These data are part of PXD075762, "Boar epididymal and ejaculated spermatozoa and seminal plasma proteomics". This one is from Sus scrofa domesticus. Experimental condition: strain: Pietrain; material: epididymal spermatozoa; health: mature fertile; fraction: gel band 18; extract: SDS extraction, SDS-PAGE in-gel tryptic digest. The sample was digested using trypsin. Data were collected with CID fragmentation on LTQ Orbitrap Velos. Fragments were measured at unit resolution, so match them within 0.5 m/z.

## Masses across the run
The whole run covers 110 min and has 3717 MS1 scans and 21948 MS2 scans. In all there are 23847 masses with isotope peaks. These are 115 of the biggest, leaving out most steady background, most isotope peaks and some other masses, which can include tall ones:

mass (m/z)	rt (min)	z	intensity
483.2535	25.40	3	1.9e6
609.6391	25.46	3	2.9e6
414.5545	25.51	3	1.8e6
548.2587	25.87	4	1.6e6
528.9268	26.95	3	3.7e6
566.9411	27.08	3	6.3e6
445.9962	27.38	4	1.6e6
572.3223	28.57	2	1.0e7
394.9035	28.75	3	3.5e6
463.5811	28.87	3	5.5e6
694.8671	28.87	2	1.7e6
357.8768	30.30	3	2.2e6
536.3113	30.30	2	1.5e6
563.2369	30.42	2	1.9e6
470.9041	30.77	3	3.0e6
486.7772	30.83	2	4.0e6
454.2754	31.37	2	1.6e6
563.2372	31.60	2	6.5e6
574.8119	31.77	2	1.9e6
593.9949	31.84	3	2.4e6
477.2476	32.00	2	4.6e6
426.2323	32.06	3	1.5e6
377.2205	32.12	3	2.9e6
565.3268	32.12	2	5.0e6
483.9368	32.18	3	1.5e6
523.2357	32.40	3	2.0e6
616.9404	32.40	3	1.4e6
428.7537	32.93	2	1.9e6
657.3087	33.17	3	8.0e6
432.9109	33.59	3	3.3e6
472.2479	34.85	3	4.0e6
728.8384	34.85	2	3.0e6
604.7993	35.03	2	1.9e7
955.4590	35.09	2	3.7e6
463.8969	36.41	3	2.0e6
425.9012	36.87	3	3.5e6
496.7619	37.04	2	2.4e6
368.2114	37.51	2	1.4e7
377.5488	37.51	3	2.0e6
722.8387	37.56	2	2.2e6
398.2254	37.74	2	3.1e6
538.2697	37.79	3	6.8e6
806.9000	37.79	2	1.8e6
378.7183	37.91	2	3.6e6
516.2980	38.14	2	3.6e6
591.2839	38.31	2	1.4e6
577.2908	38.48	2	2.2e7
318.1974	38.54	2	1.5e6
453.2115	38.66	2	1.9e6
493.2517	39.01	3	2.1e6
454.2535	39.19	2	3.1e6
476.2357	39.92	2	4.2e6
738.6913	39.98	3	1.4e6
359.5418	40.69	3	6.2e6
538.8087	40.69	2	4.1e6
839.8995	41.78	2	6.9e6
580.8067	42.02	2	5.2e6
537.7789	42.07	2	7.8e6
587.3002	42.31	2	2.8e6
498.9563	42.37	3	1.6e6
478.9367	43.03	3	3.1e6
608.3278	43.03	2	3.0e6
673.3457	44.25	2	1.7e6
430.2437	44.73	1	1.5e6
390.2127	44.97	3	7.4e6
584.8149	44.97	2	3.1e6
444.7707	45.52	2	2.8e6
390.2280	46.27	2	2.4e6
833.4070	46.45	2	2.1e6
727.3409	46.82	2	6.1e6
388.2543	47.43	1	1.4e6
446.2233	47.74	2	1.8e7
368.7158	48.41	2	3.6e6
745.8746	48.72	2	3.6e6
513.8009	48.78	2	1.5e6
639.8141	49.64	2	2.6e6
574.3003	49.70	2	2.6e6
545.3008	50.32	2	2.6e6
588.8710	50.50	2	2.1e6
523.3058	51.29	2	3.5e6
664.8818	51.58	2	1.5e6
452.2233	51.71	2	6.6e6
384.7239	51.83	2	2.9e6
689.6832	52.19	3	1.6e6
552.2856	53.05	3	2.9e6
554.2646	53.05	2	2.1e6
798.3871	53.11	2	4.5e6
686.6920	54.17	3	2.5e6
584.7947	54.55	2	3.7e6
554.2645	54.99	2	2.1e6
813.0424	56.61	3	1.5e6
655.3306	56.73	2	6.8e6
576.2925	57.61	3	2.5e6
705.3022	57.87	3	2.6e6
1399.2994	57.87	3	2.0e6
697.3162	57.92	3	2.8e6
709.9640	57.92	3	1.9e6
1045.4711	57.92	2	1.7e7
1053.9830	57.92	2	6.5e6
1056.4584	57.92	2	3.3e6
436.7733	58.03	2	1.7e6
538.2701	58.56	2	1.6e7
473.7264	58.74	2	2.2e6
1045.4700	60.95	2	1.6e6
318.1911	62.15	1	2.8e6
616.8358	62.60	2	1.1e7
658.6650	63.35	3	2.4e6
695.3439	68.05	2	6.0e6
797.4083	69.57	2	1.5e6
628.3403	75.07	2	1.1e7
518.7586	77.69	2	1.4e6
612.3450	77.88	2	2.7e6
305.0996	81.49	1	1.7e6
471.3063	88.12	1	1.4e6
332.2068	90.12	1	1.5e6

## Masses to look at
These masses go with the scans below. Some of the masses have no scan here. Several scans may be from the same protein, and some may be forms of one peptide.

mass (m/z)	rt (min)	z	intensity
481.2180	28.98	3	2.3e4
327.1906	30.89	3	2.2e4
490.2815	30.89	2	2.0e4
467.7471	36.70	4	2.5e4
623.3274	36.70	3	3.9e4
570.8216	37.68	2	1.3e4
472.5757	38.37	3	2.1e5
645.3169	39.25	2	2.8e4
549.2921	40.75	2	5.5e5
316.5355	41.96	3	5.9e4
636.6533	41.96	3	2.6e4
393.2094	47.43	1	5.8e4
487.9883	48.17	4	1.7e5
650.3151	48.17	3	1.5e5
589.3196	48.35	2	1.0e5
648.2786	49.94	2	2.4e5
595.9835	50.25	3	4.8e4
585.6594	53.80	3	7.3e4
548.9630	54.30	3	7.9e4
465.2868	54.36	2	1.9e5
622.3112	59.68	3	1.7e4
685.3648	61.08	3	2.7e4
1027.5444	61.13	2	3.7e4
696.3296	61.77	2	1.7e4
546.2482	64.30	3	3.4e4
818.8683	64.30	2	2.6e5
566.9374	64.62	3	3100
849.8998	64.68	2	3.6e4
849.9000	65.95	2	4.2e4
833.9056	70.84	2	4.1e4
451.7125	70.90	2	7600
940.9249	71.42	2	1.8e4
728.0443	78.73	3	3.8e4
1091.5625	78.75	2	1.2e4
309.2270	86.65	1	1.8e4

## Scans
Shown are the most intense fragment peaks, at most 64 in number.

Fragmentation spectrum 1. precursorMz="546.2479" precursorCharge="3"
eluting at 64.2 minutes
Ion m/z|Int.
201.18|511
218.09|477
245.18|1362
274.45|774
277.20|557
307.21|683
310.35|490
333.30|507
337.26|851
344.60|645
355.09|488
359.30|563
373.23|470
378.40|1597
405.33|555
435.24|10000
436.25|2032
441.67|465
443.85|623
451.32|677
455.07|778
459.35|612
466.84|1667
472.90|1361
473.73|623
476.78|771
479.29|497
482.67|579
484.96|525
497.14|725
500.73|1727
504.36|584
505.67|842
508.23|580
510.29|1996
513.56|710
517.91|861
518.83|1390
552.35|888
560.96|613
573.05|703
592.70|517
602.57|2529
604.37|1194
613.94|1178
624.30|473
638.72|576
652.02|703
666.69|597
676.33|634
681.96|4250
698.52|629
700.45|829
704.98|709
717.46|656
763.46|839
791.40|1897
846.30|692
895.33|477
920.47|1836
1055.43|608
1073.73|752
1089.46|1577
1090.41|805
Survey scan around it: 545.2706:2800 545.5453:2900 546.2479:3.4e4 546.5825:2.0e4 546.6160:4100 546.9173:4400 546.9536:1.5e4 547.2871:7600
Putative IDs:
* DLC(cam)NTLEDQLGAC(cam)K, firm, 99%
From: Beta-defensin-like domain-containing protein (A0A4X1TQ13)
Explained peaks: y4 at 435.24; y4 isotope at 436.25; y7 at 791.40; y8 at 920.47; y3 at 378.40; b9 at 1089.46; b5 at 604.37; b9 isotope at 1090.41; y12^2+ at 704.98; y2 at 307.21; b6 at 717.46; y6 at 676.33; a2 at 201.18

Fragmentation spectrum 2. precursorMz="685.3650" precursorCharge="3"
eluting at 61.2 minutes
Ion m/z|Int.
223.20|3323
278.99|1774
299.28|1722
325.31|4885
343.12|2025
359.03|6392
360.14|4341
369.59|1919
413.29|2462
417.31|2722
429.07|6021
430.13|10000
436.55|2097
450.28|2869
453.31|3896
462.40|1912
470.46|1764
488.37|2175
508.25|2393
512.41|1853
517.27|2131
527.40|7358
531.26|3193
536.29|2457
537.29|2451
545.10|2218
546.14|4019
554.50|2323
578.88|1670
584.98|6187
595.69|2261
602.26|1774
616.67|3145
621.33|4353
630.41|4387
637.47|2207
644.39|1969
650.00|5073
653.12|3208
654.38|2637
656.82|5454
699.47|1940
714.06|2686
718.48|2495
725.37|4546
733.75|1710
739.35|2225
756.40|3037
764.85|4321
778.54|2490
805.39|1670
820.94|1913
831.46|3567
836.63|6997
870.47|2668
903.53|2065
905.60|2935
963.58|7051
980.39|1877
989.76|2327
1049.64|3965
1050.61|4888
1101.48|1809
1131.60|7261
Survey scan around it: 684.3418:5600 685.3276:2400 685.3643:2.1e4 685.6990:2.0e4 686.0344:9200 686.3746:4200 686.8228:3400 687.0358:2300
Putative IDs:
* GPGWVNLAPAPAPTPTPASPR, good, 90%
From: Septin (SEPT12, A0A8D0VP24)
Explained peaks: y4 at 430.13; y5 at 527.40; b12 at 1131.60; b10 at 963.58; y3 at 359.03; y7 at 725.37; y13^2+ at 630.41; b16^2+ at 764.85; y11^2+ at 546.14; b11^2+ at 531.26; y4-NH3 at 413.29; y9^2+ at 462.40

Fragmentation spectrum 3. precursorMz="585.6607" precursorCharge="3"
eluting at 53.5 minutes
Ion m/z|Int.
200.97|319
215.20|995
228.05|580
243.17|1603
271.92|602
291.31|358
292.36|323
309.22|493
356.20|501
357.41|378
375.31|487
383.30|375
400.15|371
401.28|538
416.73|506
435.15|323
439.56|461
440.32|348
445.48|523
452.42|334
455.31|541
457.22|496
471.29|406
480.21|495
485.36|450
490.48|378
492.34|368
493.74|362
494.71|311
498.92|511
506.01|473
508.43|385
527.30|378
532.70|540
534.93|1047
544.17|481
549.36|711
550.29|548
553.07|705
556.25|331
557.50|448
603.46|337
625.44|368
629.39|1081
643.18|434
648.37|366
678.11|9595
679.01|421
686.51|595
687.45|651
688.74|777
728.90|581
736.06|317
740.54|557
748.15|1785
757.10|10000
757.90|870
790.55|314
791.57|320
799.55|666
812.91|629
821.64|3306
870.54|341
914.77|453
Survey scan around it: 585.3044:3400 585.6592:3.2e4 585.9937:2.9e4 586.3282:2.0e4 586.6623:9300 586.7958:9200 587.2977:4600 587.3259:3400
Putative IDs:
* IEGTPLETVQEKLAAR, firm, 99%
From: NADH dehydrogenase [ubiquinone] 1 beta subcomplex subunit 3 (NDUFB3, A0A8D0INK7)
Explained peaks: y14^2+ at 757.10; y12^2+ at 678.11; y15^2+ at 821.64; y14-H2O^2+ at 748.15; b2 at 243.17; y11^2+ at 629.39; b10^2+ at 534.93; a2 at 215.20; y6 at 687.45; b7 at 740.54; b4 at 401.28

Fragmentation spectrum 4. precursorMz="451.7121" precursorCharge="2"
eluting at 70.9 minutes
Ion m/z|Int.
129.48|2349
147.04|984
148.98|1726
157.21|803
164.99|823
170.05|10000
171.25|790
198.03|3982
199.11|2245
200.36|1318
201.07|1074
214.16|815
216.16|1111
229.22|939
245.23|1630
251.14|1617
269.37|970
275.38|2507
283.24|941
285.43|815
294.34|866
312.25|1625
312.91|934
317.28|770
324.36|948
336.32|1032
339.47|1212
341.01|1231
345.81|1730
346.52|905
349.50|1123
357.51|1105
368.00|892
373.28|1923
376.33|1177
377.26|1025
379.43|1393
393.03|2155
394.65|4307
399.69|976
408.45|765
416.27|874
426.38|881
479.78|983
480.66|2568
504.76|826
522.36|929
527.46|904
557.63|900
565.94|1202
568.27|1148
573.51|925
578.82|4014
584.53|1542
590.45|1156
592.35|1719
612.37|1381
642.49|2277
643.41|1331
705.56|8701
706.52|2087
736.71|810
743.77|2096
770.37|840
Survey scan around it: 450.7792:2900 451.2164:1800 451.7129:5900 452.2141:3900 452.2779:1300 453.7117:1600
Putative IDs: unidentified

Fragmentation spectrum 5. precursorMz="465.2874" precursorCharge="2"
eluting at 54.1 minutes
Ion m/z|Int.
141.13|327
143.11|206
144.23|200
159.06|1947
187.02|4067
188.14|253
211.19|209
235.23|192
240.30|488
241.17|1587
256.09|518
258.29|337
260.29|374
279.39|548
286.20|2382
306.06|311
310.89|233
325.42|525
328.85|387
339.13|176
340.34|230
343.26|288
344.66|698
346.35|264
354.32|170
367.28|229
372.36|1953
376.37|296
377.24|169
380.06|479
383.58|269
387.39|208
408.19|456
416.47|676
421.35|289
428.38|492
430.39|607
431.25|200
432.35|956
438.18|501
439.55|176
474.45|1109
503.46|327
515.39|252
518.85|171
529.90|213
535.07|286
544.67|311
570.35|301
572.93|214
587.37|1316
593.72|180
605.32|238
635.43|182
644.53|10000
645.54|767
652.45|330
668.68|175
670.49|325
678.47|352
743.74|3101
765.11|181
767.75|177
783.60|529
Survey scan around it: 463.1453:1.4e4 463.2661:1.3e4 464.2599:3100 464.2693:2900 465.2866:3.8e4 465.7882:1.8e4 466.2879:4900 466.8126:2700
Putative IDs:
* DAVGITLIK, firm, 99%
From: Glycerol-3-phosphate dehydrogenase [NAD(+)] (A0A8D0YWL6)
Explained peaks: y6 at 644.53; b2 at 187.02; y7 at 743.74; b3 at 286.20; y7^2+ at 372.36; a2 at 159.06; y5 at 587.37; y4 at 474.45; y6 isotope at 645.54; b8 at 783.60; a5 at 428.38; y2 at 260.29; a3 at 258.29; b7-H2O at 652.45; b7 at 670.49; b4 at 343.26

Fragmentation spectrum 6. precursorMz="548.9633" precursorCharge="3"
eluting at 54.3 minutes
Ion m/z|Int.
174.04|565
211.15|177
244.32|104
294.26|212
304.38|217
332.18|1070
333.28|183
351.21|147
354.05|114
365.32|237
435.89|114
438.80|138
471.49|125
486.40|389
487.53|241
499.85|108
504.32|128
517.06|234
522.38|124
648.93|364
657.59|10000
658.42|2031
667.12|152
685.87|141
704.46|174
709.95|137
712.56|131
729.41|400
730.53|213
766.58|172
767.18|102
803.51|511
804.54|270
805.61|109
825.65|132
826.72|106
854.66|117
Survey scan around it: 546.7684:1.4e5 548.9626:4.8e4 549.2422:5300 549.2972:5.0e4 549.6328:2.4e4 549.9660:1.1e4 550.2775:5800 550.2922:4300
Putative IDs:
* RNESLTATDGLRGVR, fair, 65%
From: SH3 and PX domain-containing protein 2A (SH3PXD2A, A0A8D1U0R0), if the peptide is right
Explained peaks: y6 at 657.59; y6 isotope at 658.42; b12-H2O^2+ at 648.93

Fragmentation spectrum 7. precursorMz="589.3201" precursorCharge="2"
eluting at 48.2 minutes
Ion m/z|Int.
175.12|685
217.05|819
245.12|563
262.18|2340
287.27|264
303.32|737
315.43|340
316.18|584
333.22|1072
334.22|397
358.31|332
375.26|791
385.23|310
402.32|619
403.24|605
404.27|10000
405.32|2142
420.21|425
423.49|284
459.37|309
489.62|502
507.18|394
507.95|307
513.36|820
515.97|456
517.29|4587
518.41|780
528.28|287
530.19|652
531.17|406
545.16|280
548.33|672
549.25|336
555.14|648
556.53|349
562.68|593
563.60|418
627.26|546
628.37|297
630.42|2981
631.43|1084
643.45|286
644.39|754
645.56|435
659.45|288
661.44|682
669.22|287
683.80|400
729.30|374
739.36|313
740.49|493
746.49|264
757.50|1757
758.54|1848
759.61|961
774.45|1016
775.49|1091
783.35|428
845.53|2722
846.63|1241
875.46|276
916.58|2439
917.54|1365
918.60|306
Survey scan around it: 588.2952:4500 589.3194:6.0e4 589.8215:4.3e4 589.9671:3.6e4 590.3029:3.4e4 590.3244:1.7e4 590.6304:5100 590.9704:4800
Putative IDs:
* FNASQLITQR, firm, 99%
From: Prohibitin (PHB2, A0A5G2QT83)
Explained peaks: y3 at 404.27; y4 at 517.29; y5 at 630.42; y7 at 845.53; y8 at 916.58; b2 at 262.18; y3 isotope at 405.32; y6 at 758.54; b7-NH3 at 757.50; y8 isotope at 917.54; y7 isotope at 846.63; y5 isotope at 631.43; b3 at 333.22; b7 at 774.45; y6 isotope at 759.61; y4 isotope at 518.41; b6-NH3 at 644.39; y2 at 303.32; y1 at 175.12; b6 at 661.44; b5 at 548.33; b5-H2O at 530.19; b4-H2O at 402.32; b3-NH3 at 316.18; b2-NH3 at 245.12; y6-H2O at 740.49; b4 at 420.21; b6-H2O at 643.45; b8 at 875.46; a7 at 746.49

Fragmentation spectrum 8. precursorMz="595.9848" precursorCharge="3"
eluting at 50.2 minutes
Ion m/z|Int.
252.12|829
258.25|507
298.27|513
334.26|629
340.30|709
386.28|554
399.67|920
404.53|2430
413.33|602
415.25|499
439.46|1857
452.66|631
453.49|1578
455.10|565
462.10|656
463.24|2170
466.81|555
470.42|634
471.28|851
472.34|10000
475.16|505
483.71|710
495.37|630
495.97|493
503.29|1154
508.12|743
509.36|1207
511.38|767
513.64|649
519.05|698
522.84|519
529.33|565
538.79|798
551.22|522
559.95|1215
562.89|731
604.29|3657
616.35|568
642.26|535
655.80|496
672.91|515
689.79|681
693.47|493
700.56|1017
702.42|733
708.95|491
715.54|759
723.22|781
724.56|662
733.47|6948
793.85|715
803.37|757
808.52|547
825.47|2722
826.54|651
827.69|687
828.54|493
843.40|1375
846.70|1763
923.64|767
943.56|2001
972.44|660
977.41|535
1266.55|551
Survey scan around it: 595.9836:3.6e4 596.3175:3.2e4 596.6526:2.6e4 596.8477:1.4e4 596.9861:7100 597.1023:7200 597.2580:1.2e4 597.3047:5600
Putative IDs:
* QWKIEGTPLETVQEK, firm, 99%
From: NADH dehydrogenase [ubiquinone] 1 beta subcomplex subunit 3 (NDUFB3, A0A8D0INK7)
Explained peaks: y8^2+ at 472.34; y6 at 733.47; y5 at 604.29; b7-H2O at 825.47; y3 at 404.53; y8-H2O^2+ at 463.24; y8 at 943.56; y7 at 846.70; b7 at 843.40; y4 at 503.29; y4^2+ at 252.12; b7-H2O isotope at 826.54; y3-H2O at 386.28; y9^2+ at 522.84; y2-H2O at 258.25

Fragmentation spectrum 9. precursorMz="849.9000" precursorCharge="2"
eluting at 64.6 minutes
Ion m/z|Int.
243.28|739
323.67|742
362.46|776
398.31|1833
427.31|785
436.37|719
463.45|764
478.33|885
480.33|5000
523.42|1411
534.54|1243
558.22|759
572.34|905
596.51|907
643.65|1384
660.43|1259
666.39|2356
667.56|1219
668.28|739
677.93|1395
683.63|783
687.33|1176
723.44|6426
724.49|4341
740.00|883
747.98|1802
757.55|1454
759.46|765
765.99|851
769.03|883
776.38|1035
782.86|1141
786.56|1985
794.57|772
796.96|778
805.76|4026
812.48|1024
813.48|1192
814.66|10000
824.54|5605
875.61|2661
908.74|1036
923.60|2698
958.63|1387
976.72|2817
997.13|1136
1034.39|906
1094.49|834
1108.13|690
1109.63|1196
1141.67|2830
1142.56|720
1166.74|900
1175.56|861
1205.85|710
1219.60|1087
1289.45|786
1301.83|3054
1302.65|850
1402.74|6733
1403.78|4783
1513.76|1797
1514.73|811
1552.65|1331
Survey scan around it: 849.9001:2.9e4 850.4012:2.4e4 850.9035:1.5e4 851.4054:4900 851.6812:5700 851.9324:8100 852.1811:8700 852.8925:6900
Putative IDs:
* APQTC(cam)W(diox)VTGWGYLK, good, 90%
From: Acrosin (ACR, P08001)
Explained peaks: y13^2+ at 814.66; y11 at 1402.74; y6 at 723.44; y7 at 824.54; y4 at 480.33; y11 isotope at 1403.78; y10 at 1301.83; y9 at 1141.67; y8 at 923.60; b7 at 875.61; y5 at 666.39; b4 at 398.31; y12-NH3 at 1513.76; b13 at 1552.65; y5 isotope at 667.56; b10 at 1219.60; b6 at 776.38; y12^2+ at 765.99; y10 isotope at 1302.65; y12-NH3 isotope at 1514.73; b6-NH3 at 759.46; y4-NH3 at 463.45; b5 at 558.22; y2-NH3 at 243.28; y9 isotope at 1142.56

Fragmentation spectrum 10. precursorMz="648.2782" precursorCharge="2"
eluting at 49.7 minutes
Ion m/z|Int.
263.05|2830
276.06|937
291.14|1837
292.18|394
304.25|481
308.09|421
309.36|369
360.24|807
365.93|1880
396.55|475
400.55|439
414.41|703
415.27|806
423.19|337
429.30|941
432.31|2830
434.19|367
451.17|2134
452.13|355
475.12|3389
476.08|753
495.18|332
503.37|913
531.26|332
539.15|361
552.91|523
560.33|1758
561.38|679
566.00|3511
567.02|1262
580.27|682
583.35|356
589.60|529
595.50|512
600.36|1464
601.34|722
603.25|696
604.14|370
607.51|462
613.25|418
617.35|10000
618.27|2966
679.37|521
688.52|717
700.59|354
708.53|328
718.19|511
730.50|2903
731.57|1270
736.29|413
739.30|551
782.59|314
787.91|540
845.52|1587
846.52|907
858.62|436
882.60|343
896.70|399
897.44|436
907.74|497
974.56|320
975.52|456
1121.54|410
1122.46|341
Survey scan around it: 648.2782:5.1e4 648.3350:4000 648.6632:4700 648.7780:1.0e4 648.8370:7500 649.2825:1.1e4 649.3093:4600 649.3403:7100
Putative IDs:
* C(pyrocam)FC(cam)DLGKQER, fair, 75%
From: Thrombospondin type 1 domain containing 8 (A0A8D0T1I1), if the peptide is right
Explained peaks: y5 at 617.35; b4 at 566.00; y5 isotope at 618.27; y6 at 730.50; a2 at 263.05; y3 at 432.31; b3 at 451.17; y6^2+ at 365.93; b2 at 291.14; y4 at 560.33; y7 at 845.52; y5-NH3 at 600.36; y6 isotope at 731.57; b4 isotope at 567.02; y8^2+ at 503.37; y7 isotope at 846.52; y3-NH3 at 415.27; y5-NH3 isotope at 601.34; y4 isotope at 561.38; b5 at 679.37; b6-H2O at 718.19; y2 at 304.25; b6 at 736.29; b9 at 1121.54; y5^2+ at 309.36; b3 isotope at 452.13; b9 isotope at 1122.46; a3 at 423.19

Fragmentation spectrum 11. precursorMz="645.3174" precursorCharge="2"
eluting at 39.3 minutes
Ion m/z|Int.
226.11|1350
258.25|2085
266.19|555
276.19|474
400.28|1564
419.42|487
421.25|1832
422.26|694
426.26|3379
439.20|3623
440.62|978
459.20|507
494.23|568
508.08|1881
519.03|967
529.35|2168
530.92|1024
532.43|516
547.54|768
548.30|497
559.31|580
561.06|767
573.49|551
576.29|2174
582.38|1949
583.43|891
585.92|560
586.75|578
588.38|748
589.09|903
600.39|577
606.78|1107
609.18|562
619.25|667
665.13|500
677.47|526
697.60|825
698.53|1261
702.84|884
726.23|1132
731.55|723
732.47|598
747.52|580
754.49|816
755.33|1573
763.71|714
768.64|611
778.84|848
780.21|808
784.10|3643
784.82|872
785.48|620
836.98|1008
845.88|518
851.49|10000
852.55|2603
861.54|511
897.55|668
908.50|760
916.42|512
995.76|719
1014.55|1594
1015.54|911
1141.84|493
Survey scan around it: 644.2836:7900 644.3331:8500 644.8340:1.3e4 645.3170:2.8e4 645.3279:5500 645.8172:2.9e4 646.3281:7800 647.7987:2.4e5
Putative IDs:
* QFYPGAPEAGRP, firm, 98%
From: Malonate--CoA ligase ACSF3, mitochondrial (ACSF3, A0A286ZYB0)
Explained peaks: y9 at 851.49; b3 at 439.20; y9^2+ at 426.26; y9 isotope at 852.55; b5-NH3 at 576.29; y5 at 529.35; b2-H2O at 258.25; y10^2+ at 508.08; b3-H2O at 421.25; y10 at 1014.55; y4 at 400.28; y10 isotope at 1015.54; y8 at 754.49; b2 at 276.19

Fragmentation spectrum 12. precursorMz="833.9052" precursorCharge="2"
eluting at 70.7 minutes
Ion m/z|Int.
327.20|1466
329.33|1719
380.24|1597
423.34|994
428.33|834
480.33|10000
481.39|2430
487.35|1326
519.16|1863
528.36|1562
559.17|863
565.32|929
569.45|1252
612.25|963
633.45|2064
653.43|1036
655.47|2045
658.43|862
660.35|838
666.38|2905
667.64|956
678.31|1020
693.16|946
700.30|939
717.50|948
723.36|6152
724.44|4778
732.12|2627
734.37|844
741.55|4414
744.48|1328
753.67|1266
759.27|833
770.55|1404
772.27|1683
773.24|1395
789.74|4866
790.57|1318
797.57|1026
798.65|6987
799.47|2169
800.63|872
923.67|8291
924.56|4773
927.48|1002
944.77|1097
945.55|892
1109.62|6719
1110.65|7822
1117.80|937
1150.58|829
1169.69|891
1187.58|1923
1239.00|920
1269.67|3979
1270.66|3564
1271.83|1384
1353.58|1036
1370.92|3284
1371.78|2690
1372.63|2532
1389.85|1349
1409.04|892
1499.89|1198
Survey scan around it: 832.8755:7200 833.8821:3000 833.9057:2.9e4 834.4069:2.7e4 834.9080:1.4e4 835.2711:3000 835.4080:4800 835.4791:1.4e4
Relative to scan 9, the neutral mass is about 31.99 Da lighter. The peaks in common include scan 9's y4, y5, y6 and y8. Shifted by that mass: scan 9's b6 to 744.48, b10 to 1187.58, y9 to 1109.62, y10 to 1269.67, y11 to 1370.92.
Putative IDs:
* APQTC(cam)WVTGWGYLK, firm, 99%
From: Acrosin (ACR, P08001)
Explained peaks: y4 at 480.33; y8 at 923.67; y13^2+ at 798.65; y9 at 1109.62; y6 at 723.36; y8 isotope at 924.56; y10 at 1269.67; y10 isotope at 1270.66; y11 at 1370.92; y5 at 666.38; y11 isotope at 1371.78; y4 isotope at 481.39; b10 at 1187.58; b4-H2O at 380.24; b6 at 744.48; b8-NH3 at 927.48; y3 at 423.34

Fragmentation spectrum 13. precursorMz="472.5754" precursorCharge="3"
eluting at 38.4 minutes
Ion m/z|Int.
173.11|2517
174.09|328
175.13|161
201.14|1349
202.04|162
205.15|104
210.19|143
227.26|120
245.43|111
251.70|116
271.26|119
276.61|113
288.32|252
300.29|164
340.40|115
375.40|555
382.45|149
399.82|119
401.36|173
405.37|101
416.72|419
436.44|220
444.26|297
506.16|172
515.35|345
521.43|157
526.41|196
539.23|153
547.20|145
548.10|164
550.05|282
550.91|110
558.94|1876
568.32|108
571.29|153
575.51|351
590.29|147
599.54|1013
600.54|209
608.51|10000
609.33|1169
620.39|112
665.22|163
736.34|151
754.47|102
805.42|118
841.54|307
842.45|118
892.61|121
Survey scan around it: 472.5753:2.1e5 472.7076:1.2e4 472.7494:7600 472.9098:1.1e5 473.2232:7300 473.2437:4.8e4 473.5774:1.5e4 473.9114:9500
Putative IDs:
* SLQLAAAADPSESR, speculative, 35%
From: PR domain zinc finger protein 2 (A0A8D1FF74), if the peptide is right
Explained peaks: y12^2+ at 608.51; a2 at 173.11; b2 at 201.14; y12-H2O^2+ at 599.54; y8^2+ at 416.72; y5 at 575.51; b9 at 841.54; y5^2+ at 288.32; b9 isotope at 842.45

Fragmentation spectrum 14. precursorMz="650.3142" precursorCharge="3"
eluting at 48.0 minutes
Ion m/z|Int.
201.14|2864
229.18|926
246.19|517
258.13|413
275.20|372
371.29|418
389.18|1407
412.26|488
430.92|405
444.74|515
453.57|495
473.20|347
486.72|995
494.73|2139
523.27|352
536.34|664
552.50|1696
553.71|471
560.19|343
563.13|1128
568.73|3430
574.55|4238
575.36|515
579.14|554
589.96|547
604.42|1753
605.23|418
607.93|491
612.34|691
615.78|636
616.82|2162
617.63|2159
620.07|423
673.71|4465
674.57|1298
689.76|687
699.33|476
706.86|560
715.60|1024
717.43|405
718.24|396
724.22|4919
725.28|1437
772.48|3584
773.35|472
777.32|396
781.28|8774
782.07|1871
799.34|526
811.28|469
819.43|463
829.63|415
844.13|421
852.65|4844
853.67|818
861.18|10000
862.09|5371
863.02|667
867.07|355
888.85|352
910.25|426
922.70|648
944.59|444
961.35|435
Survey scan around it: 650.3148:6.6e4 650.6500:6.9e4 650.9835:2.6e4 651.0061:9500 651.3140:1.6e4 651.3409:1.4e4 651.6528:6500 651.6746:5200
Compared with scan 1, the neutral mass is about 312.20 Da heavier. The peaks in common include scan 1's b5 and b6. Moved by the same mass, divided by the ion's charge: that scan's y12^2+ to 861.18 (y14^2+ here).
Putative IDs:
* DLC(cam)NTLEDQLGAC(cam)KRR, firm, 99%
From: Beta-defensin-like domain-containing protein (A0A4X1TQ13)
Explained peaks: y14^2+ at 861.18; y13^2+ at 781.28; y12^2+ at 724.22; y11^2+ at 673.71; y14^3+ at 574.55; a2 at 201.14; y10^2+ at 616.82; y8^2+ at 494.73; b5 at 604.42; y9^2+ at 552.50; b3 at 389.18; b2 at 229.18; b6-H2O at 699.33; b8 at 961.35; b5 isotope at 605.23; b6 at 717.43

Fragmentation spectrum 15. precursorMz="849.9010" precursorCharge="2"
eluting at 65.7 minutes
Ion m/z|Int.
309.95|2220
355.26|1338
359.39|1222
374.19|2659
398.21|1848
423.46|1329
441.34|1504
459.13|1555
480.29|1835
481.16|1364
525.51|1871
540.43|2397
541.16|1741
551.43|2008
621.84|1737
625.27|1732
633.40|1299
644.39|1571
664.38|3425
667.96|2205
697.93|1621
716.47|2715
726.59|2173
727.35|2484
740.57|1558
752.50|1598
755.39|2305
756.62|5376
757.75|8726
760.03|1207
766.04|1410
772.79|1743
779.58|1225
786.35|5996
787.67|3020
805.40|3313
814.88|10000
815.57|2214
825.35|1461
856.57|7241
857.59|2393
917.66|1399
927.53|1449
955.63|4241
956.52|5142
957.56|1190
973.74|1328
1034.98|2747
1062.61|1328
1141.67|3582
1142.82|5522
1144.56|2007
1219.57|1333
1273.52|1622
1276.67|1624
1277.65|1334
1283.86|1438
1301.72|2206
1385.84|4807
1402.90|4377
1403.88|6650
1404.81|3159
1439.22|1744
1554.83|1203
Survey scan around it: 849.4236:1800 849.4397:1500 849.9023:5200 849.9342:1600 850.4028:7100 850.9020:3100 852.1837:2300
The same precursor as scan 9. A modification may sit on another residue here, which would move the fragments between the two sites. Recurring here: scan 9's b4, b10, y4, y9, y10, y11, y12^2+ and y13^2+.
Putative IDs:
* APQTC(cam)WVTGW(diox)GYLK, good, 90%
From: Acrosin (ACR, P08001)
Explained peaks: y13^2+ at 814.88; y7 at 856.57; y11 at 1402.90; y8 at 955.63; y9 at 1141.67; a6 at 716.47; b6-NH3 at 727.35; b5-H2O at 540.43; y7 isotope at 857.59; y6 at 755.39; y10 at 1301.72; b4 at 398.21; y4 at 480.29; b11 at 1276.67; b8-NH3 at 927.53; y12^2+ at 766.04; b11 isotope at 1277.65; b10 at 1219.57; y3 at 423.46

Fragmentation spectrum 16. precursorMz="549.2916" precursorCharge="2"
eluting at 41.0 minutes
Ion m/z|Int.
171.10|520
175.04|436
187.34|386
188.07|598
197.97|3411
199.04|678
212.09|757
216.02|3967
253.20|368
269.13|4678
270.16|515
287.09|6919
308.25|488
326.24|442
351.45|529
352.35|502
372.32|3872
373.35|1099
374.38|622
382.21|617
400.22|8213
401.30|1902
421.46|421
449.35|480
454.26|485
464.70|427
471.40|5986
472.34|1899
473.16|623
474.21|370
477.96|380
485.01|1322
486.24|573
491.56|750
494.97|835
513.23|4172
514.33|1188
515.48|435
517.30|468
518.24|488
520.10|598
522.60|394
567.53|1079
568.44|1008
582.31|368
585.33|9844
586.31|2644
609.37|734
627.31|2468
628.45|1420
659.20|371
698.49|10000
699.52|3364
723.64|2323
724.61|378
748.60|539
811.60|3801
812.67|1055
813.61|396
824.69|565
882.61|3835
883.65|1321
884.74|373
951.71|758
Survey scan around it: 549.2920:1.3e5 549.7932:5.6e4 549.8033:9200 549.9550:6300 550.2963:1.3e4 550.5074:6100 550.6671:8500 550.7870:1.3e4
Putative IDs:
* AGSASPARPQR, tentative, 55%
From: Zinc finger protein 40 (HIVEP1, A0A8D0VTR9), if the peptide is right
Explained peaks: b8 at 698.49; y3 at 400.22; b4 at 287.09; b6 at 471.40; b4-H2O at 269.13; b3 at 216.02; y8 at 882.61; y7 at 811.60; b8 isotope at 699.52; y5 at 627.31; y3 isotope at 401.30; b6 isotope at 472.34; y8 isotope at 883.65; y7 isotope at 812.67; y9-H2O at 951.71; y3-H2O at 382.21; a3 at 188.07; y1 at 175.04

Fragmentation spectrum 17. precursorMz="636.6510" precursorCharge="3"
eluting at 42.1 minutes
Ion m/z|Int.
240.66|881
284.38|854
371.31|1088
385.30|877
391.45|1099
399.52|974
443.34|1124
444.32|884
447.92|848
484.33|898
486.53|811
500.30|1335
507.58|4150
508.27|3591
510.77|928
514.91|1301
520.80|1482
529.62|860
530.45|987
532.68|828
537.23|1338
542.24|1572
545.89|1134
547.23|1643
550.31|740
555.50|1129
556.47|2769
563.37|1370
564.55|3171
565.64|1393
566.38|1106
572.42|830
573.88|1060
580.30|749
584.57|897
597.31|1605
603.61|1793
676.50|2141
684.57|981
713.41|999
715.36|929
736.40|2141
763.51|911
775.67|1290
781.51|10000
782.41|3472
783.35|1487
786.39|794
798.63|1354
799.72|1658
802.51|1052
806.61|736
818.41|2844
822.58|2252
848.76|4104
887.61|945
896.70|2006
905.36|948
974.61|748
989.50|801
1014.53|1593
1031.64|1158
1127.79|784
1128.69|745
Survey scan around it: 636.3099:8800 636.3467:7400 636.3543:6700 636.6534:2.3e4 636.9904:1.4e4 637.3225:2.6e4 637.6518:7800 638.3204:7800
Putative IDs:
* VLSRPNAM(ox)ELPSMYQR, speculative, 35%
From: Prohibitin (PHB2, A0A5G2QT83), if the peptide is right
Explained peaks: y6 at 781.51; b9^2+ at 507.58; y14^2+ at 848.76; y6 isotope at 782.41; b10^2+ at 564.55; y4 at 597.31; b9 at 1014.53; y13^3+ at 537.23; b10-H2O^2+ at 555.50; b8^2+ at 443.34; y6^2+ at 391.45; y15^2+ at 905.36; y7^2+ at 447.92; b10 at 1127.79; y4-NH3 at 580.30

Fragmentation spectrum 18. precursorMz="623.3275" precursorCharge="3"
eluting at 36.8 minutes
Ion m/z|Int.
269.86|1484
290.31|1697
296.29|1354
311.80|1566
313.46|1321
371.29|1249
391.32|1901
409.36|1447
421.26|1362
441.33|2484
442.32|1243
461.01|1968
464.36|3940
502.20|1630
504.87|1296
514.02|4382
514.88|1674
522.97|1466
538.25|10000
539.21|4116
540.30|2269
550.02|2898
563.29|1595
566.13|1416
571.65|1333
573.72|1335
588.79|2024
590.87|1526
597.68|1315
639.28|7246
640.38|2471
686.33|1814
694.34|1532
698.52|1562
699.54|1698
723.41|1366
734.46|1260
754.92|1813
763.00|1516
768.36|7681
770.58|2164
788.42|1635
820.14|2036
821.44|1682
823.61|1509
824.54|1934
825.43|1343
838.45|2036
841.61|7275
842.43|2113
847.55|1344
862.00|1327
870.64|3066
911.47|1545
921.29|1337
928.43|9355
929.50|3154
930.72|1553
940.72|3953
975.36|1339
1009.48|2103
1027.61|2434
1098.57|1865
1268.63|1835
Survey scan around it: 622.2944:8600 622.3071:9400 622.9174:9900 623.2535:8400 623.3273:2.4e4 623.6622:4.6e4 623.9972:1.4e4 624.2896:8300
Putative IDs:
* KTTGLVGLAVC(cam)ETPHER, firm, 99%
From: NADH dehydrogenase [ubiquinone] 1 alpha subcomplex subunit 5 (NDUFA5, A0A8D0UWW0)
Explained peaks: y4 at 538.25; y7 at 928.43; y6 at 768.36; b9 at 841.61; y5 at 639.28; y4 isotope at 539.21; b10 at 940.72; y7 isotope at 929.50; y16^2+ at 870.64; y9^2+ at 550.02; y3 at 441.33; y5 isotope at 640.38; y8 at 1027.61; b8 at 770.58; b9 isotope at 842.43; y15^2+ at 820.14; y9 at 1098.57; y11 at 1268.63; y7-NH3 at 911.47; b9-H2O at 823.61; y4^2+ at 269.86; b9^2+ at 421.26; b16^2+ at 847.55; b4-NH3 at 371.29

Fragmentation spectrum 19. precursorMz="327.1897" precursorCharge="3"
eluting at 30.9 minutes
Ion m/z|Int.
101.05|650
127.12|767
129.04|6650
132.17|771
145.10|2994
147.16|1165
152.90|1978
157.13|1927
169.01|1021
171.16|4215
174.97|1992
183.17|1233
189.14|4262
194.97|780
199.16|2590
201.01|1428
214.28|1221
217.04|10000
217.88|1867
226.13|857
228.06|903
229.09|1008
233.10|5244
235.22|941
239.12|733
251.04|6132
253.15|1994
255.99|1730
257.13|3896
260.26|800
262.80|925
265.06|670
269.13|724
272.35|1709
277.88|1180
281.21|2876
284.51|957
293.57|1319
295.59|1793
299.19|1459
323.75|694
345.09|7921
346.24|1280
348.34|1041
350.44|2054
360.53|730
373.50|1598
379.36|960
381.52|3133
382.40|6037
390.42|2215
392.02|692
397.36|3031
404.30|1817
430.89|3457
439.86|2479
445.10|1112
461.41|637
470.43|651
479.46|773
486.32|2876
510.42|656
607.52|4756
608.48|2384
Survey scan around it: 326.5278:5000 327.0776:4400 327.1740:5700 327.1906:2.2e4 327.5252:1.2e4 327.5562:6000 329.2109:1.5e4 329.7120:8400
Putative IDs:
* TDGVPIHLK, firm, 99%
From: Cytochrome c oxidase subunit 7A2-like, mitochondrial (COX7A2L, A0A8D1LT61)
Explained peaks: b2 at 217.04; y7^2+ at 382.40; y5 at 607.52; a2 at 189.14; y4^3+ at 171.16; y3 at 397.36; b2-H2O or y3^2+ at 199.16; y8^2+ at 439.86; y5 isotope at 608.48; y4^2+ at 255.99; y1 at 147.16; y3-H2O at 379.36; y2 at 260.26; y4 at 510.42; b5 at 470.43

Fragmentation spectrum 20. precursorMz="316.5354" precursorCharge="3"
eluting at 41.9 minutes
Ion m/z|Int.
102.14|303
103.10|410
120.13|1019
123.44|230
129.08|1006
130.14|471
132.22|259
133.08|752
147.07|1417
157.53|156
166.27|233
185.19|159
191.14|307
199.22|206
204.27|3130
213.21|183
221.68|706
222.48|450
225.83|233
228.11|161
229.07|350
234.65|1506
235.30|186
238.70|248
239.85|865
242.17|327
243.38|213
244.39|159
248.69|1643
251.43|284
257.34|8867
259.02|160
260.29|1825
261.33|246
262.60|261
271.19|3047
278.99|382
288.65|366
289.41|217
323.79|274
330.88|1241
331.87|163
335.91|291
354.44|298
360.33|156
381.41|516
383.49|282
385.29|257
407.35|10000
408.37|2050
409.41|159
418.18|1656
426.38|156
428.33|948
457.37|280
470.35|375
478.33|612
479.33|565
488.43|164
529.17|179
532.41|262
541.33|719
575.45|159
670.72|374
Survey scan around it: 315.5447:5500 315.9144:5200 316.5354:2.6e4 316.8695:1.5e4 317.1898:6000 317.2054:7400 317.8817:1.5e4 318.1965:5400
Putative IDs:
* LKDLAFLK, fair, 75%
* KEIVAFLK, speculative, 5%
More than one sequence is compatible with the scan.
From: SLC35A4 upstream open reading frame protein (LOC102167522, A0A8D1PDT0), if the peptide is right
Explained peaks under the best match: y3 at 407.35; y3^2+ at 204.27; b5^2+ at 271.19; y3 isotope at 408.37; y2 at 260.29; y7^2+ at 418.18; y1 at 147.07; F immonium at 120.13; y1-H2O at 129.08; y4^2+ at 239.85; b5 at 541.33; y4 at 478.33; b4 at 470.35

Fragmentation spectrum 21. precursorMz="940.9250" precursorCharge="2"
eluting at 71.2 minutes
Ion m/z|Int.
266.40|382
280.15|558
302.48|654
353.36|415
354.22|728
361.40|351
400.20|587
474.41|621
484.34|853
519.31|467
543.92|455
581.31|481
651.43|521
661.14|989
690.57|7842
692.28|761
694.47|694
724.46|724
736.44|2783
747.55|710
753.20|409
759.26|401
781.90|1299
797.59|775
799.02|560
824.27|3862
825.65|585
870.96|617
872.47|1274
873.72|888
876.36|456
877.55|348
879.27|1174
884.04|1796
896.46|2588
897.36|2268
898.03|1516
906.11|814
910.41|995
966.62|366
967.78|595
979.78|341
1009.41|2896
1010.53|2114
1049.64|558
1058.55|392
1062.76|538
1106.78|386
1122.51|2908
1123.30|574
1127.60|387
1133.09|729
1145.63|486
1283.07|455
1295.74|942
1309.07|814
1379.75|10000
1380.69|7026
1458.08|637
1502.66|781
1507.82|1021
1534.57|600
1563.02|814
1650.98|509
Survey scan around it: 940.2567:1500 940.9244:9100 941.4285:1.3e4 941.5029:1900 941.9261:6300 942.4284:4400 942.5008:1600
Putative IDs:
* SFGPLPC(cam)ILC(cam)TC(cam)QDGR, firm, 99%
From: Chordin-like protein 2 isoform 1 (A0A480JPF6)
Explained peaks: y11 at 1379.75; y11^2+ at 690.57; y11 isotope at 1380.69; y14^2+ at 824.27; y9 at 1122.51; y8 at 1009.41; y6 at 736.44; y7 at 896.46; y8 isotope at 1010.53; b8 at 872.47; y7-NH3 at 879.27; b5-H2O at 484.34; a5 at 474.41; b13 at 1534.57; b10 at 1145.63; b6-H2O at 581.31; b7 at 759.26; b10-H2O at 1127.60; a4 at 361.40

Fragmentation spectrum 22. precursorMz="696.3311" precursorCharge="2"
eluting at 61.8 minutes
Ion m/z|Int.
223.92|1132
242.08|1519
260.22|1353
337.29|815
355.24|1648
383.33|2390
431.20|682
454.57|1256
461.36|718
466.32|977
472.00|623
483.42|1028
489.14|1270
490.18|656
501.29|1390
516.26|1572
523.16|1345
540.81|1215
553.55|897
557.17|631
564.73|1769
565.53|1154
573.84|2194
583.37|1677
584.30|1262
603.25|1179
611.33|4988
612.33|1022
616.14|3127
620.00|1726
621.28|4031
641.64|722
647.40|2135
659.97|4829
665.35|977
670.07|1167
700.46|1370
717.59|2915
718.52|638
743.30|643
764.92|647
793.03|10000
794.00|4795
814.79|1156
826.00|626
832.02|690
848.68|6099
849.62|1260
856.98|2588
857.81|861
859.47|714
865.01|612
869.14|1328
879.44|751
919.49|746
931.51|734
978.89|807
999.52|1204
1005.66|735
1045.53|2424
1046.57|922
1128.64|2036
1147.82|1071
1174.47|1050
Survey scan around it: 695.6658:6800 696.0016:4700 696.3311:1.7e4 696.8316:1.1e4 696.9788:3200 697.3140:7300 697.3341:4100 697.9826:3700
Putative IDs: no peptide assigned

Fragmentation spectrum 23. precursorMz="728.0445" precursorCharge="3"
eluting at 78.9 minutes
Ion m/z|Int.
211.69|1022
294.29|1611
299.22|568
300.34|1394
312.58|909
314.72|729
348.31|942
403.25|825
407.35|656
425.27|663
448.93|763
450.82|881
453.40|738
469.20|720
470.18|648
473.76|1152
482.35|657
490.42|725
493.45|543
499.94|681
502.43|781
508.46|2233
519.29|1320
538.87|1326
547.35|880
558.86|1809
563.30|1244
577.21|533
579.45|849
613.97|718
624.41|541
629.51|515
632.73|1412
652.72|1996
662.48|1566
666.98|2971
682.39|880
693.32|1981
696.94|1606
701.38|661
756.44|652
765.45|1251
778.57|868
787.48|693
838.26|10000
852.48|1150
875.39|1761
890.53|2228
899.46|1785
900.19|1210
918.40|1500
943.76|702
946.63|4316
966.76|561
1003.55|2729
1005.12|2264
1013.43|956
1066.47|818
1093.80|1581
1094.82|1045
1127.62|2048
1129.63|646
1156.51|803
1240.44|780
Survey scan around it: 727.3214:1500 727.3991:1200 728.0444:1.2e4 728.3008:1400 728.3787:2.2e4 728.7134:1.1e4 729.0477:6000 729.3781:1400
Putative IDs:
* ITPPVPC(cam)GPFIGPGC(cam)LPQFK, firm, 99%
From: Acrosin (ACR, P08001)
Explained peaks: y15^2+ at 838.26; y8 at 946.63; y9 at 1003.55; b5 at 508.46; y10^2+ at 558.86; y2 at 294.29; y11^2+ at 632.73; y4 at 519.29; b7 at 765.45; y3^2+ at 211.69; b5-H2O at 490.42; y7^2+ at 425.27

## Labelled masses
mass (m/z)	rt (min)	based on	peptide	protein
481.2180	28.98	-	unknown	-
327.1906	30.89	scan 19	TDGVPIHLK	COX7A2L
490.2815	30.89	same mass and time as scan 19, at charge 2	TDGVPIHLK	COX7A2L
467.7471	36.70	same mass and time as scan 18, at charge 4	KTTGLVGLAVC(cam)ETPHER	NDUFA5
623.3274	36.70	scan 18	KTTGLVGLAVC(cam)ETPHER	NDUFA5
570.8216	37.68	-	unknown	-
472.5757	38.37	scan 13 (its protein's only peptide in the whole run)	SLQLAAAADPSESR (only a guess)	PR domain zinc finger protein 2 (A0A8D1FF74), if the peptide is right (rests on one peptide)
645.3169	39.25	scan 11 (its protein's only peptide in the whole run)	QFYPGAPEAGRP	ACSF3 (rests on one peptide)
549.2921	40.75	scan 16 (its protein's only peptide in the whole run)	AGSASPARPQR (uncertain)	HIVEP1, if the peptide is right (rests on one peptide)
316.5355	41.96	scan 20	LKDLAFLK (uncertain)	SLC35A4 upstream open reading frame protein (A0A8D1PDT0), if the peptide is right
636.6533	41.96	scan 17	VLSRPNAM(ox)ELPSMYQR (only a guess)	PHB2, if the peptide is right
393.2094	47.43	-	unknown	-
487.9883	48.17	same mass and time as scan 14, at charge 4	DLC(cam)NTLEDQLGAC(cam)KRR	Beta-defensin-like domain-containing protein (A0A4X1TQ13)
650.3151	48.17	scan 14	DLC(cam)NTLEDQLGAC(cam)KRR	Beta-defensin-like domain-containing protein (A0A4X1TQ13)
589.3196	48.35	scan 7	FNASQLITQR	PHB2
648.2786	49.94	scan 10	C(pyrocam)FC(cam)DLGKQER (uncertain)	Thrombospondin type 1 domain containing 8 (A0A8D0T1I1), if the peptide is right
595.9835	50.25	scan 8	QWKIEGTPLETVQEK	NDUFB3
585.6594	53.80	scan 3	IEGTPLETVQEKLAAR	NDUFB3
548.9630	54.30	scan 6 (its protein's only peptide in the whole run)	RNESLTATDGLRGVR (uncertain)	SH3PXD2A, if the peptide is right (rests on one peptide)
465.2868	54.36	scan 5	DAVGITLIK	Glycerol-3-phosphate dehydrogenase [NAD(+)] (A0A8D0YWL6)
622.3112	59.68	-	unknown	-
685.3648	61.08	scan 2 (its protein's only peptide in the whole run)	GPGWVNLAPAPAPTPTPASPR	SEPT12 (rests on one peptide)
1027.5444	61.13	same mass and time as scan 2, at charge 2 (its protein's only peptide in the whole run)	GPGWVNLAPAPAPTPTPASPR	SEPT12 (rests on one peptide)
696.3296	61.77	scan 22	unknown	-
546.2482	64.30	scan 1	DLC(cam)NTLEDQLGAC(cam)K	Beta-defensin-like domain-containing protein (A0A4X1TQ13)
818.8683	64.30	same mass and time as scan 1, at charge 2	DLC(cam)NTLEDQLGAC(cam)K	Beta-defensin-like domain-containing protein (A0A4X1TQ13)
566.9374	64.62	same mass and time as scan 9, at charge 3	APQTC(cam)W(diox)VTGWGYLK	ACR
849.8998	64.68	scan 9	APQTC(cam)W(diox)VTGWGYLK	ACR
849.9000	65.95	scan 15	APQTC(cam)WVTGW(diox)GYLK	ACR
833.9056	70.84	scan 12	APQTC(cam)WVTGWGYLK	ACR
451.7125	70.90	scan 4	unknown	-
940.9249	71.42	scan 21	SFGPLPC(cam)ILC(cam)TC(cam)QDGR	Chordin-like protein 2 isoform 1 (A0A480JPF6)
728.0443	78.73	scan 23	ITPPVPC(cam)GPFIGPGC(cam)LPQFK	ACR
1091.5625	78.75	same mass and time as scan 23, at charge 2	ITPPVPC(cam)GPFIGPGC(cam)LPQFK	ACR
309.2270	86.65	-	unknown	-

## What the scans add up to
- Scans 1 and 14: 2 peptides of Beta-defensin-like domain-containing protein (A0A4X1TQ13). These scans cover residues 88-103 of its 134 residues.
- Scans 3 and 8: 2 peptides of NADH dehydrogenase [ubiquinone] 1 beta subcomplex subunit 3 (NDUFB3, A0A8D0INK7). These scans cover residues 37-55 of its 114 residues.
- Scans 9, 12, 15 and 23: 2 peptides of Acrosin (ACR, P08001). These scans cover residues 146-165 and 171-184 of its 415 residues.